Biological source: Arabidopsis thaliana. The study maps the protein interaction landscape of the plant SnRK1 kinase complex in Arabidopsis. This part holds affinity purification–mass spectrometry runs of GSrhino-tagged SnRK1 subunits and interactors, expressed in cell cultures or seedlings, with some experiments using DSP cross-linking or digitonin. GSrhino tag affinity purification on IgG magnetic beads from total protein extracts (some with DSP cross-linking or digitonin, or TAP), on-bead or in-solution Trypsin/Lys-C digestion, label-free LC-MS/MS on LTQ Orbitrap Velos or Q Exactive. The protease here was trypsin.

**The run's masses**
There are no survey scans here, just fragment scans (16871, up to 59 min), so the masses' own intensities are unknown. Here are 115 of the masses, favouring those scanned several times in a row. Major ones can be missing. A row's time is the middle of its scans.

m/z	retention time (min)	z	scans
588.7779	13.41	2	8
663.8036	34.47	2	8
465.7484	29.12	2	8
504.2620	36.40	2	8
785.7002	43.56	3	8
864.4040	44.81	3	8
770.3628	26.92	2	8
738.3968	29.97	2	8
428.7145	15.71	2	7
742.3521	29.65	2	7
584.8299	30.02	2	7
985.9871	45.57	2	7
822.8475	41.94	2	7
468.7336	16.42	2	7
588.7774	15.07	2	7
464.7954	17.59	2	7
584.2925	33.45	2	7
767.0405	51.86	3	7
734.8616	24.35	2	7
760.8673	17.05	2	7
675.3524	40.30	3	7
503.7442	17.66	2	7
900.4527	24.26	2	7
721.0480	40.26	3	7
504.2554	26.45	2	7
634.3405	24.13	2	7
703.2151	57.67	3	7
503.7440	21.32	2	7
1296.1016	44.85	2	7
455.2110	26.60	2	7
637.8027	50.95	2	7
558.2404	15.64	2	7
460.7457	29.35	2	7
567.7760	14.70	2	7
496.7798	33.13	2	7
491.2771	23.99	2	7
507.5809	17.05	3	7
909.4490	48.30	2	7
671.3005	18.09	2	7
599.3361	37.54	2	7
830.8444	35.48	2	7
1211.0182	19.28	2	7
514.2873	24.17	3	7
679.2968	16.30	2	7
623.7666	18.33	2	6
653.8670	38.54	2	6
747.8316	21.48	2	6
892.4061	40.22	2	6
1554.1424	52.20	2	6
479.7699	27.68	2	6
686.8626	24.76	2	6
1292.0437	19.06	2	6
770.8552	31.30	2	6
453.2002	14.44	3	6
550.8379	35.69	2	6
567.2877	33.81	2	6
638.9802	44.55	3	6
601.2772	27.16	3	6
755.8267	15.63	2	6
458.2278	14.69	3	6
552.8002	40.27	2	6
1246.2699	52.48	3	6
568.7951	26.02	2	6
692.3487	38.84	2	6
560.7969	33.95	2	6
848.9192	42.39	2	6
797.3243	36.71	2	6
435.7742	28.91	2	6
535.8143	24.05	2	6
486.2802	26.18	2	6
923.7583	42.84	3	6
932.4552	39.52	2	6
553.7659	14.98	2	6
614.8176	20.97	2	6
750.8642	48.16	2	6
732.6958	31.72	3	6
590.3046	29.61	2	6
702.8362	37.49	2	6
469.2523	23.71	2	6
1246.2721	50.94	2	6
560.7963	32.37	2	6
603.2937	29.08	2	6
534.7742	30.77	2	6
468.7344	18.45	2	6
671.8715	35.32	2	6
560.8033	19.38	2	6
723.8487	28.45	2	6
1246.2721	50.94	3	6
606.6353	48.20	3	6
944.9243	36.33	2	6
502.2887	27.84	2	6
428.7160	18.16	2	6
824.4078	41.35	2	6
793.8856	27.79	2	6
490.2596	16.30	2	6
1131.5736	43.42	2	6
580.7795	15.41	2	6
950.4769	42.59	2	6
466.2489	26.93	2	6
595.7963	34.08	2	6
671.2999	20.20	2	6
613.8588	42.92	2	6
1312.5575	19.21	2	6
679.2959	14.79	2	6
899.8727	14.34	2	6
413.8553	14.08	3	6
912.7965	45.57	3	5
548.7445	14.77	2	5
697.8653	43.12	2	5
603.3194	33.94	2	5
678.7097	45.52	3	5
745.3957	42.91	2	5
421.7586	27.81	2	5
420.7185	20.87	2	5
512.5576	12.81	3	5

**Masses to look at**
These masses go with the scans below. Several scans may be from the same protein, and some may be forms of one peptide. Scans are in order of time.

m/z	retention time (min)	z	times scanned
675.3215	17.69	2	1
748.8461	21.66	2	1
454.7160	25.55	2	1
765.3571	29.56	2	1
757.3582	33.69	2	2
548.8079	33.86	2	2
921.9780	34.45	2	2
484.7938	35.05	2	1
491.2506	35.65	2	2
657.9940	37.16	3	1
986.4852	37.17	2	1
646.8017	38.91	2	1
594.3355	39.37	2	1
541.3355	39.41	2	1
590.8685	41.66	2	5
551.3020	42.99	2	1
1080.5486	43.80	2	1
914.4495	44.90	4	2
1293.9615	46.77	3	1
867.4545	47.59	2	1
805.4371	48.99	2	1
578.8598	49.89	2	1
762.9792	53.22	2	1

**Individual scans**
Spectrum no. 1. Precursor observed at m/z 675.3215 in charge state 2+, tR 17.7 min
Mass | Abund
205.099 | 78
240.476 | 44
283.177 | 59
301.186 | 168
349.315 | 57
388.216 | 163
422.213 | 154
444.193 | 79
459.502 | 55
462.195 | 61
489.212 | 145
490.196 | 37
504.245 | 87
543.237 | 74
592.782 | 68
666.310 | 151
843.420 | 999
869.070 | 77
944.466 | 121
Hits:
  FGSNTPATADSPGK 90%
From: Conserved oligomeric Golgi complex subunit 1 (AXX17_At5g15900, A0A178UBP5)
What each peak is:
843.420 → y9
301.186 → y3
388.216 → y4
422.213 → y9++
666.310 → precursor-H2O++
489.212 → b5-H2O
944.466 → y10
205.099 → b2
543.237 → int. PATADS
592.782 → y13-H2O++
283.177 → y3-H2O
490.196 → b5-NH3

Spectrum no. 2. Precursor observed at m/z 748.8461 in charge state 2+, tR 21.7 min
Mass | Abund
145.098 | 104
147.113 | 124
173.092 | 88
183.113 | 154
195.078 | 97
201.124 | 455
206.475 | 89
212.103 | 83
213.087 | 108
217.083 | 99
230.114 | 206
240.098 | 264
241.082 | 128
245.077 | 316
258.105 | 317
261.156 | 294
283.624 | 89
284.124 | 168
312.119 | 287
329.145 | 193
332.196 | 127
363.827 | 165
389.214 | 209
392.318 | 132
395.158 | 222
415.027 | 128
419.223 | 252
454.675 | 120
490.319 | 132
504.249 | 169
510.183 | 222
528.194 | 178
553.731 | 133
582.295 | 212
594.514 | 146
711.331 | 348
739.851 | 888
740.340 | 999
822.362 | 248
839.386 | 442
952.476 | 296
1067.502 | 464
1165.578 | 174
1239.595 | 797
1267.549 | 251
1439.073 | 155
Hits:
  QEATDLQEYSNAK 99%
From: Kinesin-like protein KIN-14A (KIN14A, Q9LX99) (or a close relative)
What each peak is:
740.340 → precursor-NH3++
739.851 → precursor-H2O++
1239.595 → y11
1067.502 → y9
201.124 → y2-NH3
839.386 → y7
711.331 → y6
258.105 → b2
952.476 → y8
312.119 → b3-NH3
240.098 → b2-H2O
419.223 → y4
822.362 → y7-NH3
582.295 → y5
230.114 → a2
329.145 → b3
528.194 → b5-NH3
241.082 → b2-NH3
332.196 → y3
147.113 → y1
145.098 → int. AT-CO
217.083 → int. TD
173.092 → int. AT

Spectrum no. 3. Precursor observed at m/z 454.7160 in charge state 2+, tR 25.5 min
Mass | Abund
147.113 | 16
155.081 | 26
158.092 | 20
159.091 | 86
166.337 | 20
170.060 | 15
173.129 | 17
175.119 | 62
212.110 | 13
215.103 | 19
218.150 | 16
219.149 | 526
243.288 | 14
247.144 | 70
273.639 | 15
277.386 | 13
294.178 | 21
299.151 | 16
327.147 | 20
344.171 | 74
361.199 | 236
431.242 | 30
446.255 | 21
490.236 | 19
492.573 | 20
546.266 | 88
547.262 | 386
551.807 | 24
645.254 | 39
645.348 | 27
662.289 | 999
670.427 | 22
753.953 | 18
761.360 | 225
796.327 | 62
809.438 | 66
Hits:
  FVDGEWR 99%
From: Sucrose nonfermenting 4-like protein (SNF4, Q944A6)
What each peak is:
662.289 → y5
219.149 → a2
547.262 → y4
361.199 → y2
761.360 → y6
159.091 → immonium W
344.171 → y2-NH3
247.144 → b2
175.119 → y1
158.092 → y1-NH3
490.236 → y3
215.103 → int. VD

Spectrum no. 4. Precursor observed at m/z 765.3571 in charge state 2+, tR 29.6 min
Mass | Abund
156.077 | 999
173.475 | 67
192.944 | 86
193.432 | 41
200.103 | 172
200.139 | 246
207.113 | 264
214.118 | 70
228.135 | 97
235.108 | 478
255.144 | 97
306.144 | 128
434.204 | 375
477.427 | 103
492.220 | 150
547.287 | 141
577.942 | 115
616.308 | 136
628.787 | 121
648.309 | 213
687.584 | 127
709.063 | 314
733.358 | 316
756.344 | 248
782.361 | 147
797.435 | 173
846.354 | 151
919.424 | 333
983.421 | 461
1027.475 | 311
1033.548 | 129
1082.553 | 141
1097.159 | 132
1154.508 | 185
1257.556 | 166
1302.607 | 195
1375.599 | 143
Hits:
  AYAQIHLDDM[Oxidation]TVH 99%
From: Sucrose nonfermenting 4-like protein (SNF4, Q944A6)
What each peak is:
156.077 → y1
235.108 → b2
983.421 → y8
434.204 → b4
919.424 → y8-CH4SO
733.358 → precursor-CH4SO++
1027.475 → b9
207.113 → a2
756.344 → precursor-H2O++
648.309 → y11++
797.435 → b7
200.103 → int. AQ
1257.556 → b11-H2O
846.354 → y7
492.220 → y8++
547.287 → b5
616.308 → y11-CH4SO++
306.144 → b3
255.144 → y2

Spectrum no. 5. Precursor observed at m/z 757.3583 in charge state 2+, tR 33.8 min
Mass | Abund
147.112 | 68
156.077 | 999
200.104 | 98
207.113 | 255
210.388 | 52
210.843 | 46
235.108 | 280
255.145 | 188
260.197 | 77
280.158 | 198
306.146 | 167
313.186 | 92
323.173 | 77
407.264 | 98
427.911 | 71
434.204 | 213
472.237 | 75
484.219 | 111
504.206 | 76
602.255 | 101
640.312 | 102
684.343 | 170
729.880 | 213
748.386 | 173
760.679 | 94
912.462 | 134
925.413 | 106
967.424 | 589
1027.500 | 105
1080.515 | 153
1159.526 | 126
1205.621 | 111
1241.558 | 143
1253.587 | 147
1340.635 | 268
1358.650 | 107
Against scan 4, this peptide measures about 16.00 Da lighter. The peaks in common include scan 4's b2, b3, b4, y1 and y2. Shifted by that mass, divided by the ion's charge: scan 4's y8 to 967.424, y8++ to 484.219, y11++ to 640.312.
Hits:
  AYAQIHLDDMTVH 99%
From: Sucrose nonfermenting 4-like protein (SNF4, Q944A6)
What each peak is:
156.077 → y1
967.424 → y8
235.108 → b2
1340.635 → b12-H2O
207.113 → a2
434.204 → b4
255.145 → y2
684.343 → b6
306.146 → b3
1080.515 → y9
1241.558 → b11-H2O
912.462 → b8
484.219 → y8++
1358.650 → b12
1027.500 → b9
640.312 → y11++
602.255 → y5
200.104 → int. AQ
313.186 → int. AQI

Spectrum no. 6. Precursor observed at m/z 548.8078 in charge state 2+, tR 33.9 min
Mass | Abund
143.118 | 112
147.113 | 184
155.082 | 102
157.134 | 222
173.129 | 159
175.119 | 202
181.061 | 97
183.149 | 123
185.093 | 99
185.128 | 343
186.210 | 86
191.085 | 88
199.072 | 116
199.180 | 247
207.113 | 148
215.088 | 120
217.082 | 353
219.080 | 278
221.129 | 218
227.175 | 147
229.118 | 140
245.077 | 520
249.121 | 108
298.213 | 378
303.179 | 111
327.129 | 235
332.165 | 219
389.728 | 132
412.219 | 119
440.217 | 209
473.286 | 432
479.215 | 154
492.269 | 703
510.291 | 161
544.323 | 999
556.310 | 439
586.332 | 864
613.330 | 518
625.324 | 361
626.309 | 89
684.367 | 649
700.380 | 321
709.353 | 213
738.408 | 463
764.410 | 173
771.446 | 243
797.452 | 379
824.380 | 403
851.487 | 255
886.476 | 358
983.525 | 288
Hits:
  LPDNLAGLAGR 99%
From: Ricin B-like lectin EULS3 (EULS3, Q945P1)
What each peak is:
544.323 → y6
492.269 → y10++
473.286 → y5
886.476 → y9
983.525 → y10
771.446 → y8
327.129 → int. PDN
440.217 → b4
175.119 → y1
183.149 → a2
412.219 → a4
303.179 → y3
Probably mixed in: ALLLAGPPGTGK (2+, m/z 547.83): y1 147.113, b2 185.128, b3 298.213, y6 556.310, y7 613.330, y8 684.367, y9 797.452

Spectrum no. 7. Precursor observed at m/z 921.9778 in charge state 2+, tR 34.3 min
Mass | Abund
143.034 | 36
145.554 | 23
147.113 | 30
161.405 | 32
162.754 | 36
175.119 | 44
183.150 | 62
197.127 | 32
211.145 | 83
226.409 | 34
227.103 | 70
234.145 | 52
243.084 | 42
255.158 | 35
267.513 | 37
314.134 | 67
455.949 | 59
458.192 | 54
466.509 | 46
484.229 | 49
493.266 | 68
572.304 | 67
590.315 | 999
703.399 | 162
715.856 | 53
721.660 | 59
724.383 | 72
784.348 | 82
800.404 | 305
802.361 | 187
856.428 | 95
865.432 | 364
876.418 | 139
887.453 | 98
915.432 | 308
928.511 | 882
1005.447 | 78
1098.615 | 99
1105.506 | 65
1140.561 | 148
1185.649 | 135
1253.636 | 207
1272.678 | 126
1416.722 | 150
Hits:
  LPESGSSSGLPQLPGTTSK 99%
From: Uncharacterized protein (AN1_LOCUS12671, A0A654FGX4)
What each peak is:
590.315 → y6
928.511 → y9
865.432 → y18++
1253.636 → b13
802.361 → b9
703.399 → y7
1416.722 → y15
1140.561 → b12
1185.649 → y12
1272.678 → y13
1098.615 → y11
856.428 → y18-H2O++
211.145 → b2
784.348 → b9-H2O
227.103 → int. PE
493.266 → y5
314.134 → int. PES
572.304 → y6-H2O
183.150 → a2
458.192 → int. PESGS
234.145 → y2
147.113 → y1

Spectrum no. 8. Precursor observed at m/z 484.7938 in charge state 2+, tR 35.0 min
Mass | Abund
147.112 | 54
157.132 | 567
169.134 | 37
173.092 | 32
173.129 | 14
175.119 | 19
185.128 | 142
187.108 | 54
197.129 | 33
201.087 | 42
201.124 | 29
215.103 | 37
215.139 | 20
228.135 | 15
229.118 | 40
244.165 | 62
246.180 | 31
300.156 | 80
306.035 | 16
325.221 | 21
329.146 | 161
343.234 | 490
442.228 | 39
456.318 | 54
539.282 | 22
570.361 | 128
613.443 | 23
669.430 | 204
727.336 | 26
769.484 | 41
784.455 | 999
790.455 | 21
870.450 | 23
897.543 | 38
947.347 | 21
Hits:
  ALDVNLPVK 99%
From: Sucrose nonfermenting 4-like protein (SNF4, Q944A6)
What each peak is:
784.455 → y7
157.132 → a2
343.234 → y3
669.430 → y6
329.146 → int. DVN
185.128 → b2
570.361 → y5
300.156 → b3
456.318 → y4
187.108 → int. DV-CO
147.112 → y1
229.118 → int. LD
442.228 → int. LDVN
897.543 → y8
169.134 → int. PV-CO
215.103 → int. DV
197.129 → int. PV
246.180 → y2
201.124 → int. LD-CO
325.221 → y3-H2O
228.135 → int. NL

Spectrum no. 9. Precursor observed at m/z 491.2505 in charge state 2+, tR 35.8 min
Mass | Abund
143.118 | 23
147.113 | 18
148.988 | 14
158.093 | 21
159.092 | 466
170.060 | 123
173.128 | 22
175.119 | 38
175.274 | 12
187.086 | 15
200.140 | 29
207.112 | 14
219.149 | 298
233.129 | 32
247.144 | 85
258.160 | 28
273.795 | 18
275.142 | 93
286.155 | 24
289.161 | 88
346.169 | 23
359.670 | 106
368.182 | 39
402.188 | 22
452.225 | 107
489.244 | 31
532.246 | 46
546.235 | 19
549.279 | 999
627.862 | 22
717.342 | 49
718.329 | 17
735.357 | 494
Hits:
  FVWPYGGR 99%
From: Sucrose nonfermenting 4-like protein (SNF4, Q944A6)
What each peak is:
549.279 → y5
735.357 → y6
159.092 → immonium W
219.149 → a2
452.225 → y4
359.670 → y6-NH3++
275.142 → y5++
289.161 → y3
247.144 → b2
532.246 → y5-NH3
368.182 → y6++
175.119 → y1
258.160 → int. VW-CO
286.155 → int. VW
158.093 → y1-NH3
718.329 → y6-NH3

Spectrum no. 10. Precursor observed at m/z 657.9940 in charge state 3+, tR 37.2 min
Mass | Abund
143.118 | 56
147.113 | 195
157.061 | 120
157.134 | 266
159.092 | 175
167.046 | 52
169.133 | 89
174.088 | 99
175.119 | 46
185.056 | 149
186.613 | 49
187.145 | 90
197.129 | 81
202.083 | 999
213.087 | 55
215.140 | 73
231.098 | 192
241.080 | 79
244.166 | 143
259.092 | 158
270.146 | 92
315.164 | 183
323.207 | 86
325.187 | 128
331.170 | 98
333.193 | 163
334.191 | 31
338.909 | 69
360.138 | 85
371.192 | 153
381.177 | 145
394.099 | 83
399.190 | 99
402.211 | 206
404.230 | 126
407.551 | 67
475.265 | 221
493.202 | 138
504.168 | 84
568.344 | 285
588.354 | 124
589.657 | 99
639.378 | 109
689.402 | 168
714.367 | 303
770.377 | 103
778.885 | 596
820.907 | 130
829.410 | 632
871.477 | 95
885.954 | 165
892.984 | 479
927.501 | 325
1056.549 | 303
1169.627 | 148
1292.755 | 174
Hits:
  SNLTEEELETHTIAAWK 99%
From: Sucrose nonfermenting 4-like protein (SNF4, Q944A6)
What each peak is:
202.083 → b2
829.410 → y14++
778.885 → y13++
927.501 → y8
714.367 → y12++
1056.549 → y9
475.265 → y4
147.113 → y1
231.098 → int. TE
315.164 → b3
159.092 → immonium W
689.402 → y6
885.954 → y15++
333.193 → y2
259.092 → int. EE
185.056 → b2-NH3
1169.627 → y10
820.907 → y14-NH3++
404.230 → y3
588.354 → y5
770.377 → y13-NH3++
399.190 → b4-NH3
174.088 → a2
187.145 → int. LT-CO
197.129 → int. LT-H2O
241.080 → int. EE-H2O
215.140 → int. LT
213.087 → int. TE-H2O

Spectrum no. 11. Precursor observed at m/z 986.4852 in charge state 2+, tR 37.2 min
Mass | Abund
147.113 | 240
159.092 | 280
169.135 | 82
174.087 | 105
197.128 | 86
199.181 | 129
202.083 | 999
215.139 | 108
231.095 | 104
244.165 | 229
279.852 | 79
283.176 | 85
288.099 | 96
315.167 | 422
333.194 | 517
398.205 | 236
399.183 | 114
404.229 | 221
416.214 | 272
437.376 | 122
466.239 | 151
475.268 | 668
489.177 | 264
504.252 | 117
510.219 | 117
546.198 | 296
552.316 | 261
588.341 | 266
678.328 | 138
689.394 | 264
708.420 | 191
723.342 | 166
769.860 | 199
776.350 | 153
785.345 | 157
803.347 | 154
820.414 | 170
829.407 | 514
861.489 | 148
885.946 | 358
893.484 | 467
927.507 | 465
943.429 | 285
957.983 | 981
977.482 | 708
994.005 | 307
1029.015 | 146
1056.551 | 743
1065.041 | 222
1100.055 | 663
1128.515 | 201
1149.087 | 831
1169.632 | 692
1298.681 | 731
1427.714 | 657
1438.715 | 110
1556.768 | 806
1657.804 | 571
Same neutral mass as scan 10, in a different charge state and at about the same time. The peaks in common include that scan's y3, y4, y6, y8, y9, y10, y14++ and y15++.
Hits:
  SNLTEEELETHTIAAWK 99%
From: Sucrose nonfermenting 4-like protein (SNF4, Q944A6)
What each peak is:
202.083 → b2
1556.768 → y13
1056.551 → y9
1298.681 → y11
977.482 → precursor-H2O++
1169.632 → y10
475.268 → y4
1427.714 → y12
1657.804 → y14
333.194 → y2
829.407 → y14++
927.507 → y8
315.167 → b3
885.946 → y15++
159.092 → immonium W
416.214 → b4
689.394 → y6
147.113 → y1
398.205 → b4-H2O
404.229 → y3
1128.515 → b10-H2O
820.414 → y14-H2O++
803.347 → b7
399.183 → b4-NH3
215.139 → int. LT
174.087 → a2
197.128 → int. LT-H2O

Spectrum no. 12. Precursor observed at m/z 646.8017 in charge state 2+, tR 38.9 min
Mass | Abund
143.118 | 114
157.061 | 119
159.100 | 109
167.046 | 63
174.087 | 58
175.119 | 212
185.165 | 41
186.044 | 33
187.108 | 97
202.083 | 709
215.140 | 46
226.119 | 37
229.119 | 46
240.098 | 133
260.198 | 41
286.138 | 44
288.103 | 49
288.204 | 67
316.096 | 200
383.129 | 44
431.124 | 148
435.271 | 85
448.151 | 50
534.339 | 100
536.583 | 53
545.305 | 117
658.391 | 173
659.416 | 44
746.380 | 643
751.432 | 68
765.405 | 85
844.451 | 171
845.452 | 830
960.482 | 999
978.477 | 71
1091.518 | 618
Hits:
  SNMDVD[Dehydrated]DVFLR 45%
  SNMDVDD[Dehydrated]VFLR 45%
The peaks do not settle the modification site.
From: Sucrose nonfermenting 4-like protein (SNF4, Q944A6)
What each peak is under the best match:
960.482 → y8
845.452 → y7
202.083 → b2
746.380 → y6
1091.518 → y9
175.119 → y1
316.096 → b3-NH3
431.124 → b4-NH3
534.339 → y4
435.271 → y3
288.204 → y2
174.087 → a2
448.151 → b4

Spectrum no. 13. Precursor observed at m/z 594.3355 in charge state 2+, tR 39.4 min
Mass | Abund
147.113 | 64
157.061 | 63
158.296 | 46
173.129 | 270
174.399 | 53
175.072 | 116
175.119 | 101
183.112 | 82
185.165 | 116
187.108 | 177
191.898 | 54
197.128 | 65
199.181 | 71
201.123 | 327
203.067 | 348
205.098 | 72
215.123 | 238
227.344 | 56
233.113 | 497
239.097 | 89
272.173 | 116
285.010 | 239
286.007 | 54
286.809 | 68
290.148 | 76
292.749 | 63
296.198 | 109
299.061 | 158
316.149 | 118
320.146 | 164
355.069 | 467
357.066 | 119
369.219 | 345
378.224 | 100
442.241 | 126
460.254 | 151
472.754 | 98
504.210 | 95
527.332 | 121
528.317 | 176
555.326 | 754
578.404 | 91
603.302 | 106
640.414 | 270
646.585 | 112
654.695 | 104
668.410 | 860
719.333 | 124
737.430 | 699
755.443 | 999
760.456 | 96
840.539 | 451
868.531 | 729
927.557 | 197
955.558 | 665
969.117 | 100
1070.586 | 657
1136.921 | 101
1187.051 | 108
Hits:
  RVEGIISLSDV 99%
From: Sucrose nonfermenting 4-like protein (SNF4, Q944A6)
What each peak is:
755.443 → b7
668.410 → b6
555.326 → b5
868.531 → b8
737.430 → b7-H2O
955.558 → b9
1070.586 → b10
233.113 → y2
203.067 → int. SD
369.219 → b7-H2O++
201.123 → int. IS
173.129 → int. IS-CO
640.414 → a6
320.146 → y3
442.241 → b4
527.332 → a5
316.149 → int. LSD
175.072 → int. SD-CO
378.224 → b7++
183.112 → int. IS-H2O

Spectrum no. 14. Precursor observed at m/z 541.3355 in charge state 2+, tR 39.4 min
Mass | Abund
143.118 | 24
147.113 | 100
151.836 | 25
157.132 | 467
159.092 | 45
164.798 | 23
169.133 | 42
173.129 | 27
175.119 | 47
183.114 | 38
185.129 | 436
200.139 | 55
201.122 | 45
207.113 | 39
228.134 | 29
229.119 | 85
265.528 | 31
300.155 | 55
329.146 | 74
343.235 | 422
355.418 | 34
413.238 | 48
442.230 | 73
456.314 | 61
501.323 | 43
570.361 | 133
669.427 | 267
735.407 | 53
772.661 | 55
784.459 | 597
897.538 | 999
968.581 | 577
Compared with scan 8, this peptide measures about 113.08 Da heavier. Recurring here: that scan's y1, y3, y4, y5, y6, y7 and y8. Moved by the same mass: scan 8's b3 to 413.238 (b4 here).
Hits:
  IALDVNLPVK 99%
From: Sucrose nonfermenting 4-like protein (SNF4, Q944A6)
What each peak is:
897.538 → y8
784.459 → y7
968.581 → y9
157.132 → a2
185.129 → b2
343.235 → y3
669.427 → y6
570.361 → y5
147.113 → y1
229.119 → int. LD
329.146 → int. DVN
442.230 → int. LDVN
456.314 → y4
200.139 → int. NL-CO
300.155 → int. ALD
413.238 → b4
201.122 → int. LD-CO
228.134 → int. NL

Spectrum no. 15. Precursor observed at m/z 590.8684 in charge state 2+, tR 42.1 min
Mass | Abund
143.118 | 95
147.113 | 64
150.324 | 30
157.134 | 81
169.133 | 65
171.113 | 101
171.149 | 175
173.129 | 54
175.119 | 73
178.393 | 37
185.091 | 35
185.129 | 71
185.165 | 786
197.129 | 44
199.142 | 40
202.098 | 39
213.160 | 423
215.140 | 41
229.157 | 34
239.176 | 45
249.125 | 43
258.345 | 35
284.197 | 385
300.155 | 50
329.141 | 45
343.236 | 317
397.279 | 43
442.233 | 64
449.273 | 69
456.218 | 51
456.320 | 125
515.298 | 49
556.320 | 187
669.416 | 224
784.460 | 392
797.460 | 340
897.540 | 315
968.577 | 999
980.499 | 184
Compared with scan 14, the neutral mass is about 99.07 Da heavier. Shared peaks include that scan's y1, y3, y4, y6, y7, y8 and y9. Moved by the same mass: that scan's b2 to 284.197 (b3 here).
Hits:
  VIALDVNLPVK 99%
From: Sucrose nonfermenting 4-like protein (SNF4, Q944A6)
What each peak is:
968.577 → y9
185.165 → a2
213.160 → b2
784.460 → y7
284.197 → b3
343.236 → y3
897.540 → y8
669.416 → y6
456.320 → y4
157.134 → int. IA-CO
185.129 → int. IA
449.273 → y8++
169.133 → int. PV-CO
442.233 → int. LDVN
147.113 → y1
300.155 → int. ALD
197.129 → int. PV
397.279 → b4
229.157 → y2-NH3

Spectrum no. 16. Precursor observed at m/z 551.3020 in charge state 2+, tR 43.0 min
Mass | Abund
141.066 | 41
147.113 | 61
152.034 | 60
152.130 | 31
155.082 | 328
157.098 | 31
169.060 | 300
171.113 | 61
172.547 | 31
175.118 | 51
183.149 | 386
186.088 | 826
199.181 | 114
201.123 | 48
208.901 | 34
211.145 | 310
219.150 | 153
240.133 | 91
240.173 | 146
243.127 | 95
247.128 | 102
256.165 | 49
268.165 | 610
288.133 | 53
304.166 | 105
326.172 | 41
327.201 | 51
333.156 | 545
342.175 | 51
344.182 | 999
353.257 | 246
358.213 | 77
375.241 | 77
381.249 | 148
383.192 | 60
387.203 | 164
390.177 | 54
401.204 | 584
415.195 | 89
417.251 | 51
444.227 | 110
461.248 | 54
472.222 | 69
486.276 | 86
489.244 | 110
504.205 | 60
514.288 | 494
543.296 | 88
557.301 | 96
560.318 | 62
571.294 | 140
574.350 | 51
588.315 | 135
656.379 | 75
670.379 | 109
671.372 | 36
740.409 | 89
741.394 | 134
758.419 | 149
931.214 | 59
Hits:
  GQFVGVLGPLD 99%
From: Sucrose nonfermenting 4-like protein (SNF4, Q944A6)
What each peak is:
344.182 → y3
186.088 → b2
268.165 → int. LGP
401.204 → y4
333.156 → b3
514.288 → y5
183.149 → int. PL-CO
155.082 → int. GP
211.145 → int. PL
169.060 → b2-NH3
758.419 → b8
381.249 → int. LGPL
571.294 → b6-NH3
588.315 → b6
741.394 → b8-NH3
489.244 → b5
670.379 → y7
304.166 → int. FVG
247.128 → y2
415.195 → b4-NH3
740.409 → b8-H2O
472.222 → b5-NH3
560.318 → a6
171.113 → int. LG
383.192 → y4-H2O
461.248 → a5
327.201 → int. GVLG
256.165 → int. VGV
326.172 → y3-H2O
157.098 → int. VG

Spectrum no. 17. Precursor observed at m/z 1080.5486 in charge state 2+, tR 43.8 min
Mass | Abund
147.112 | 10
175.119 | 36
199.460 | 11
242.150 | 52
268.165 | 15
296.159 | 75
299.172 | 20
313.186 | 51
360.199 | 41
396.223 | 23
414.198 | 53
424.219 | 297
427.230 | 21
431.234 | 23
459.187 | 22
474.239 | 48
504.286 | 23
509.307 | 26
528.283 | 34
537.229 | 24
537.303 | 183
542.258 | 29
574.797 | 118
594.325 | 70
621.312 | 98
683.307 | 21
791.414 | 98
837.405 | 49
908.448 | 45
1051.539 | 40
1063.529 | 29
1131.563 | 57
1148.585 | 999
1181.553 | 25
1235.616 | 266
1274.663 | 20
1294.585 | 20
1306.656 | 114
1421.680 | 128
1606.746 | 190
Hits:
  QALQLGQDASPPYGIFNGQR 99%
From: Sucrose nonfermenting 4-like protein (SNF4, Q944A6)
What each peak is:
1148.585 → y10
424.219 → b4-NH3
1235.616 → y11
1606.746 → y15
537.303 → b5-NH3
1421.680 → y13
574.797 → y10++
1306.656 → y12
791.414 → y7
621.312 → y5
296.159 → b3-NH3
594.325 → b6-NH3
1131.563 → y10-NH3
414.198 → int. LGQD
242.150 → int. LQ
313.186 → b3
837.405 → b8-NH3
474.239 → y4
908.448 → b9-NH3
360.199 → y3
1051.539 → y9
175.119 → y1
528.283 → int. PPYGI
427.230 → int. QLGQ
299.172 → int. QLG

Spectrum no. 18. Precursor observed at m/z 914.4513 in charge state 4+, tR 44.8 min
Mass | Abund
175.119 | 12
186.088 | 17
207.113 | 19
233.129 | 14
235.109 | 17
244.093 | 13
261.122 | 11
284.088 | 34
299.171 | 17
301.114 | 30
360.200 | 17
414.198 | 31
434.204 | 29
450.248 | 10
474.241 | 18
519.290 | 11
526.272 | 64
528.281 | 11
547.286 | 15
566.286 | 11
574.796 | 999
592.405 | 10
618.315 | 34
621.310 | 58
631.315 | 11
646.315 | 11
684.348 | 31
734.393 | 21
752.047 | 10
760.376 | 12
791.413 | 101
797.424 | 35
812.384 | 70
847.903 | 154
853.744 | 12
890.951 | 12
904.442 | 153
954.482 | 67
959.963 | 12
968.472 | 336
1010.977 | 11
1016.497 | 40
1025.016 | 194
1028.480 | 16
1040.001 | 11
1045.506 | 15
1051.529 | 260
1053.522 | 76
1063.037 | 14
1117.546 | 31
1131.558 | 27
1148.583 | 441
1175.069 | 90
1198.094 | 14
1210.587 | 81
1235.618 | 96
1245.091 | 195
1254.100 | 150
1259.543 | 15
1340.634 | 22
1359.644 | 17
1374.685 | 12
Compared with scan 17, the neutral mass is about 1494.69 Da heavier. The peaks in common include that scan's y3, y4, y5, y7, y9, y10, y10++ and y11.
Hits:
  AYAQIHLDDMTVHQALQLGQDASPPYGIFNGQR 99%
From: Sucrose nonfermenting 4-like protein (SNF4, Q944A6)
What each peak is:
574.796 → y10++
1148.583 → y10
968.472 → b17++
1051.529 → y9
1245.091 → b23-H2O++
1025.016 → b18++
847.903 → b15++
904.442 → b16++
1254.100 → b23++
791.413 → y7
1235.618 → y11
1175.069 → b21++
1210.587 → b22++
1053.522 → b19++
812.384 → b14++
954.482 → y8
526.272 → y9++
621.310 → y5
797.424 → b7
618.315 → y11++
1117.546 → b20++
684.348 → b6
414.198 → int. LGQD
301.114 → int. GQD
434.204 → b4
1131.558 → y10-NH3
1340.634 → b12-H2O
734.393 → y6
207.113 → a2
474.241 → y4
235.109 → b2
186.088 → int. GQ
360.200 → y3
299.171 → int. QLG
547.286 → b5
233.129 → int. PY-CO
244.093 → int. QD
959.963 → b17-NH3++
175.119 → y1
528.281 → int. PPYGI
261.122 → int. PY
519.290 → a5
566.286 → y10-NH3++
450.248 → int. AQIH

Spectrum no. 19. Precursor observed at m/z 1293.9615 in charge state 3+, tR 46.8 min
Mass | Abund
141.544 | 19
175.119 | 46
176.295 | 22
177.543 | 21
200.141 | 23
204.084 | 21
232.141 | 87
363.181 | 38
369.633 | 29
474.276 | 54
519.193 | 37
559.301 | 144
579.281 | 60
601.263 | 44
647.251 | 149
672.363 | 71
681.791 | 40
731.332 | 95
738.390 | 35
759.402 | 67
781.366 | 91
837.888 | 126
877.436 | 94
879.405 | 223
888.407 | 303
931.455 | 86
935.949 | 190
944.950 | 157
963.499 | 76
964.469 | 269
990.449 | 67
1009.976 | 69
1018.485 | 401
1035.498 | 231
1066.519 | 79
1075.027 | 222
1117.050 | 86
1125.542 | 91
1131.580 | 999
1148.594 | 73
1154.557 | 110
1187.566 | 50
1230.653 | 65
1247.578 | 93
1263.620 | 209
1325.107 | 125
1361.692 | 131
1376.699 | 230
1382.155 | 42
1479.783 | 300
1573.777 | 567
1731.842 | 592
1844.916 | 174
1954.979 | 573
Hits:
  HDEHQPFVSGNGGVVNTIFITGPDMVPAGFSPETLGR 99%
From: Sucrose nonfermenting 4-like protein (SNF4, Q944A6)
What each peak is:
1131.580 → y11
1731.842 → y17
1573.777 → y15
1018.485 → b19++
888.407 → b17++
879.405 → b17-H2O++
1075.027 → b20++
935.949 → b18-H2O++
1844.916 → y18
944.950 → b18++
647.251 → b5
1361.692 → y13
837.888 → b16++
731.332 → b14++
1125.542 → b21++
232.141 → y2
1117.050 → b21-NH3++
1066.519 → b20-NH3++
963.499 → y9
672.363 → y6
1009.976 → b19-NH3++
759.402 → y7
990.449 → b8
1230.653 → y12
175.119 → y1
681.791 → b13++
363.181 → int. HQP
519.193 → b4

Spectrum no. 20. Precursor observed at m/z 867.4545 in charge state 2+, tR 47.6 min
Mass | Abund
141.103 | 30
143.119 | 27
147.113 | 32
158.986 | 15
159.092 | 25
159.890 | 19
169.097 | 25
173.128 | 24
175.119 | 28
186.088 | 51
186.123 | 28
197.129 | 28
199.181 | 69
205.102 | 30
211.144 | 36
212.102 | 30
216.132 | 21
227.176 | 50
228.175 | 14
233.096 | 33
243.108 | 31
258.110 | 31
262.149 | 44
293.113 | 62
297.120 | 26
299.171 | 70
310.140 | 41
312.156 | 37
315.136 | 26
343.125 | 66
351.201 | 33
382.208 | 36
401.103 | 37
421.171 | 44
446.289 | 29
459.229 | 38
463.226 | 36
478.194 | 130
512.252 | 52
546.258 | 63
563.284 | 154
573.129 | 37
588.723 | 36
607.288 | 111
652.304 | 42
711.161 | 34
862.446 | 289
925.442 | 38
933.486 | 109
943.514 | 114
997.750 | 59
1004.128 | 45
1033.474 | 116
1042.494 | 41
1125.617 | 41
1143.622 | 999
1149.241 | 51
Hits:
  YEQGIPLAPLWDFGK 99%
From: Sucrose nonfermenting 4-like protein (SNF4, Q944A6)
What each peak is:
1143.622 → y10
862.446 → y7
478.194 → b4
933.486 → y8
299.171 → int. QGI
293.113 → b2
512.252 → int. PLWD
186.088 → int. QG
421.171 → b3
652.304 → y5
1125.617 → y10-H2O
211.144 → int. IP
351.201 → y3
147.113 → y1
258.110 → int. EQ
141.103 → int. AP-CO
186.123 → y2-H2O
169.097 → int. AP
159.092 → immonium W

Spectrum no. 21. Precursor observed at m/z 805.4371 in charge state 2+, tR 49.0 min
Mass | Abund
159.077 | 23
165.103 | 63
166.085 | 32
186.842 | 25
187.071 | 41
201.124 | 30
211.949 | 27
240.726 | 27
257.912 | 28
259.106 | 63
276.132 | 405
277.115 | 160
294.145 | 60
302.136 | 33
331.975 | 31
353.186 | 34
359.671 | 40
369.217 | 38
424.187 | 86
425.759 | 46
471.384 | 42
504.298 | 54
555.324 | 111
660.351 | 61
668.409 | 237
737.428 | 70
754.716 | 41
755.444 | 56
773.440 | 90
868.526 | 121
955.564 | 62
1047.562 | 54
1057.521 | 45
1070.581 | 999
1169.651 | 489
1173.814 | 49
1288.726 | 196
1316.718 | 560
Relative to scan 13, the neutral mass is about 422.20 Da heavier. The peaks in common include scan 13's b5, b6, b7, b8, b9 and b10.
Hits:
  RVEGIISLSDVFQF 99%
From: Sucrose nonfermenting 4-like protein (SNF4, Q944A6)
What each peak is:
1070.581 → b10
1316.718 → b12
1169.651 → b11
276.132 → y2-H2O
668.409 → b6
1288.726 → a12
277.115 → y2-NH3
868.526 → b8
555.324 → b5
424.187 → y3-NH3
737.428 → b7-H2O
955.564 → b9
294.145 → y2
755.444 → b7
425.759 → b8-H2O++
187.071 → int. EG
369.217 → b7-H2O++
302.136 → int. SDV
166.085 → y1
201.124 → int. IS
159.077 → int. EG-CO

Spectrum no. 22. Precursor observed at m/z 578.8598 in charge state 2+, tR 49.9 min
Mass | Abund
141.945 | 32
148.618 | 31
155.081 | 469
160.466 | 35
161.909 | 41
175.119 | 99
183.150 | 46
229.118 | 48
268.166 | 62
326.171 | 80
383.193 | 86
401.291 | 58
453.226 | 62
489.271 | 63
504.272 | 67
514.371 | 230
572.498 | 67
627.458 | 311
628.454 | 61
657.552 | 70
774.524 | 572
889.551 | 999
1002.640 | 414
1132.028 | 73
Hits:
  GPLDFILILR 99%
From: Sucrose nonfermenting 4-like protein (SNF4, Q944A6)
What each peak is:
889.551 → y7
774.524 → y6
155.081 → b2
1002.640 → y8
627.458 → y5
514.371 → y4
175.119 → y1
383.193 → b4
326.171 → int. PLD
489.271 → int. LDFI
268.166 → b3
401.291 → y3
229.118 → int. LD

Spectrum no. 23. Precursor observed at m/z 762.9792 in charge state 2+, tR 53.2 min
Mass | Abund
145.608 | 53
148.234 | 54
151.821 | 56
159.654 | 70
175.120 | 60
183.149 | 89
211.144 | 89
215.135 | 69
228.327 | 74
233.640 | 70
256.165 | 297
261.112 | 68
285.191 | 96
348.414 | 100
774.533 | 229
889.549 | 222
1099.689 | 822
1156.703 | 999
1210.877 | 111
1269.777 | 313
Against scan 22, the neutral mass is about 368.24 Da heavier. The peaks in common include that scan's y1, y6 and y7.
Hits:
  VGVLGPLDFILILR 90%
From: Sucrose nonfermenting 4-like protein (SNF4, Q944A6)
What each peak is:
1156.703 → y10
1099.689 → y9
1269.777 → y11
256.165 → b3
774.533 → y6
889.549 → y7
211.144 → int. PL
183.149 → int. PL-CO
175.120 → y1

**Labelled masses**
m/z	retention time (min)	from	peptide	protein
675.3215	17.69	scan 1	FGSNTPATADSPGK	Conserved oligomeric Golgi complex subunit 1 (A0A178UBP5)
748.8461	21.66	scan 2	QEATDLQEYSNAK	KIN14A (or a close relative)
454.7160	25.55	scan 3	FVDGEWR	SNF4
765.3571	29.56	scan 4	AYAQIHLDDM[Oxidation]TVH	SNF4
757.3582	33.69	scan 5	AYAQIHLDDMTVH	SNF4
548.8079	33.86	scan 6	LPDNLAGLAGR	EULS3
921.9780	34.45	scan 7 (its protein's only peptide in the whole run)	LPESGSSSGLPQLPGTTSK	Uncharacterized protein (A0A654FGX4) (rests on one peptide)
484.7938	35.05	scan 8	ALDVNLPVK	SNF4
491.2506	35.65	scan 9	FVWPYGGR	SNF4
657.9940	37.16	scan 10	SNLTEEELETHTIAAWK	SNF4
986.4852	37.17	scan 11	SNLTEEELETHTIAAWK	SNF4
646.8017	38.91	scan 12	SNMDVD[Dehydrated]DVFLR (site uncertain)	SNF4
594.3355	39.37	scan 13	RVEGIISLSDV	SNF4
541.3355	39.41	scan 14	IALDVNLPVK	SNF4
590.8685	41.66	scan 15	VIALDVNLPVK	SNF4
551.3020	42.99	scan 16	GQFVGVLGPLD	SNF4
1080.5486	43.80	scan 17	QALQLGQDASPPYGIFNGQR	SNF4
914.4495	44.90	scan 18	AYAQIHLDDMTVHQALQLGQDASPPYGIFNGQR	SNF4
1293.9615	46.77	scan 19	HDEHQPFVSGNGGVVNTIFITGPDMVPAGFSPETLGR	SNF4
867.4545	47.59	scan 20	YEQGIPLAPLWDFGK	SNF4
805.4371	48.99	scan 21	RVEGIISLSDVFQF	SNF4
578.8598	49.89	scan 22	GPLDFILILR	SNF4
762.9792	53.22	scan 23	VGVLGPLDFILILR	SNF4

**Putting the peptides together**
- Scans 3, 4, 5, 8, 9, 10, 11, 12, 13, 14, 15, 16, 17, 18, 19, 20, 21, 22 and 23: 17 peptides of Sucrose nonfermenting 4-like protein (SNF4, Q944A6). These scans cover residues 25-32, 75-129, 172-182, 189-220, 227-243, 404-436 and 470-483 of its 487 residues.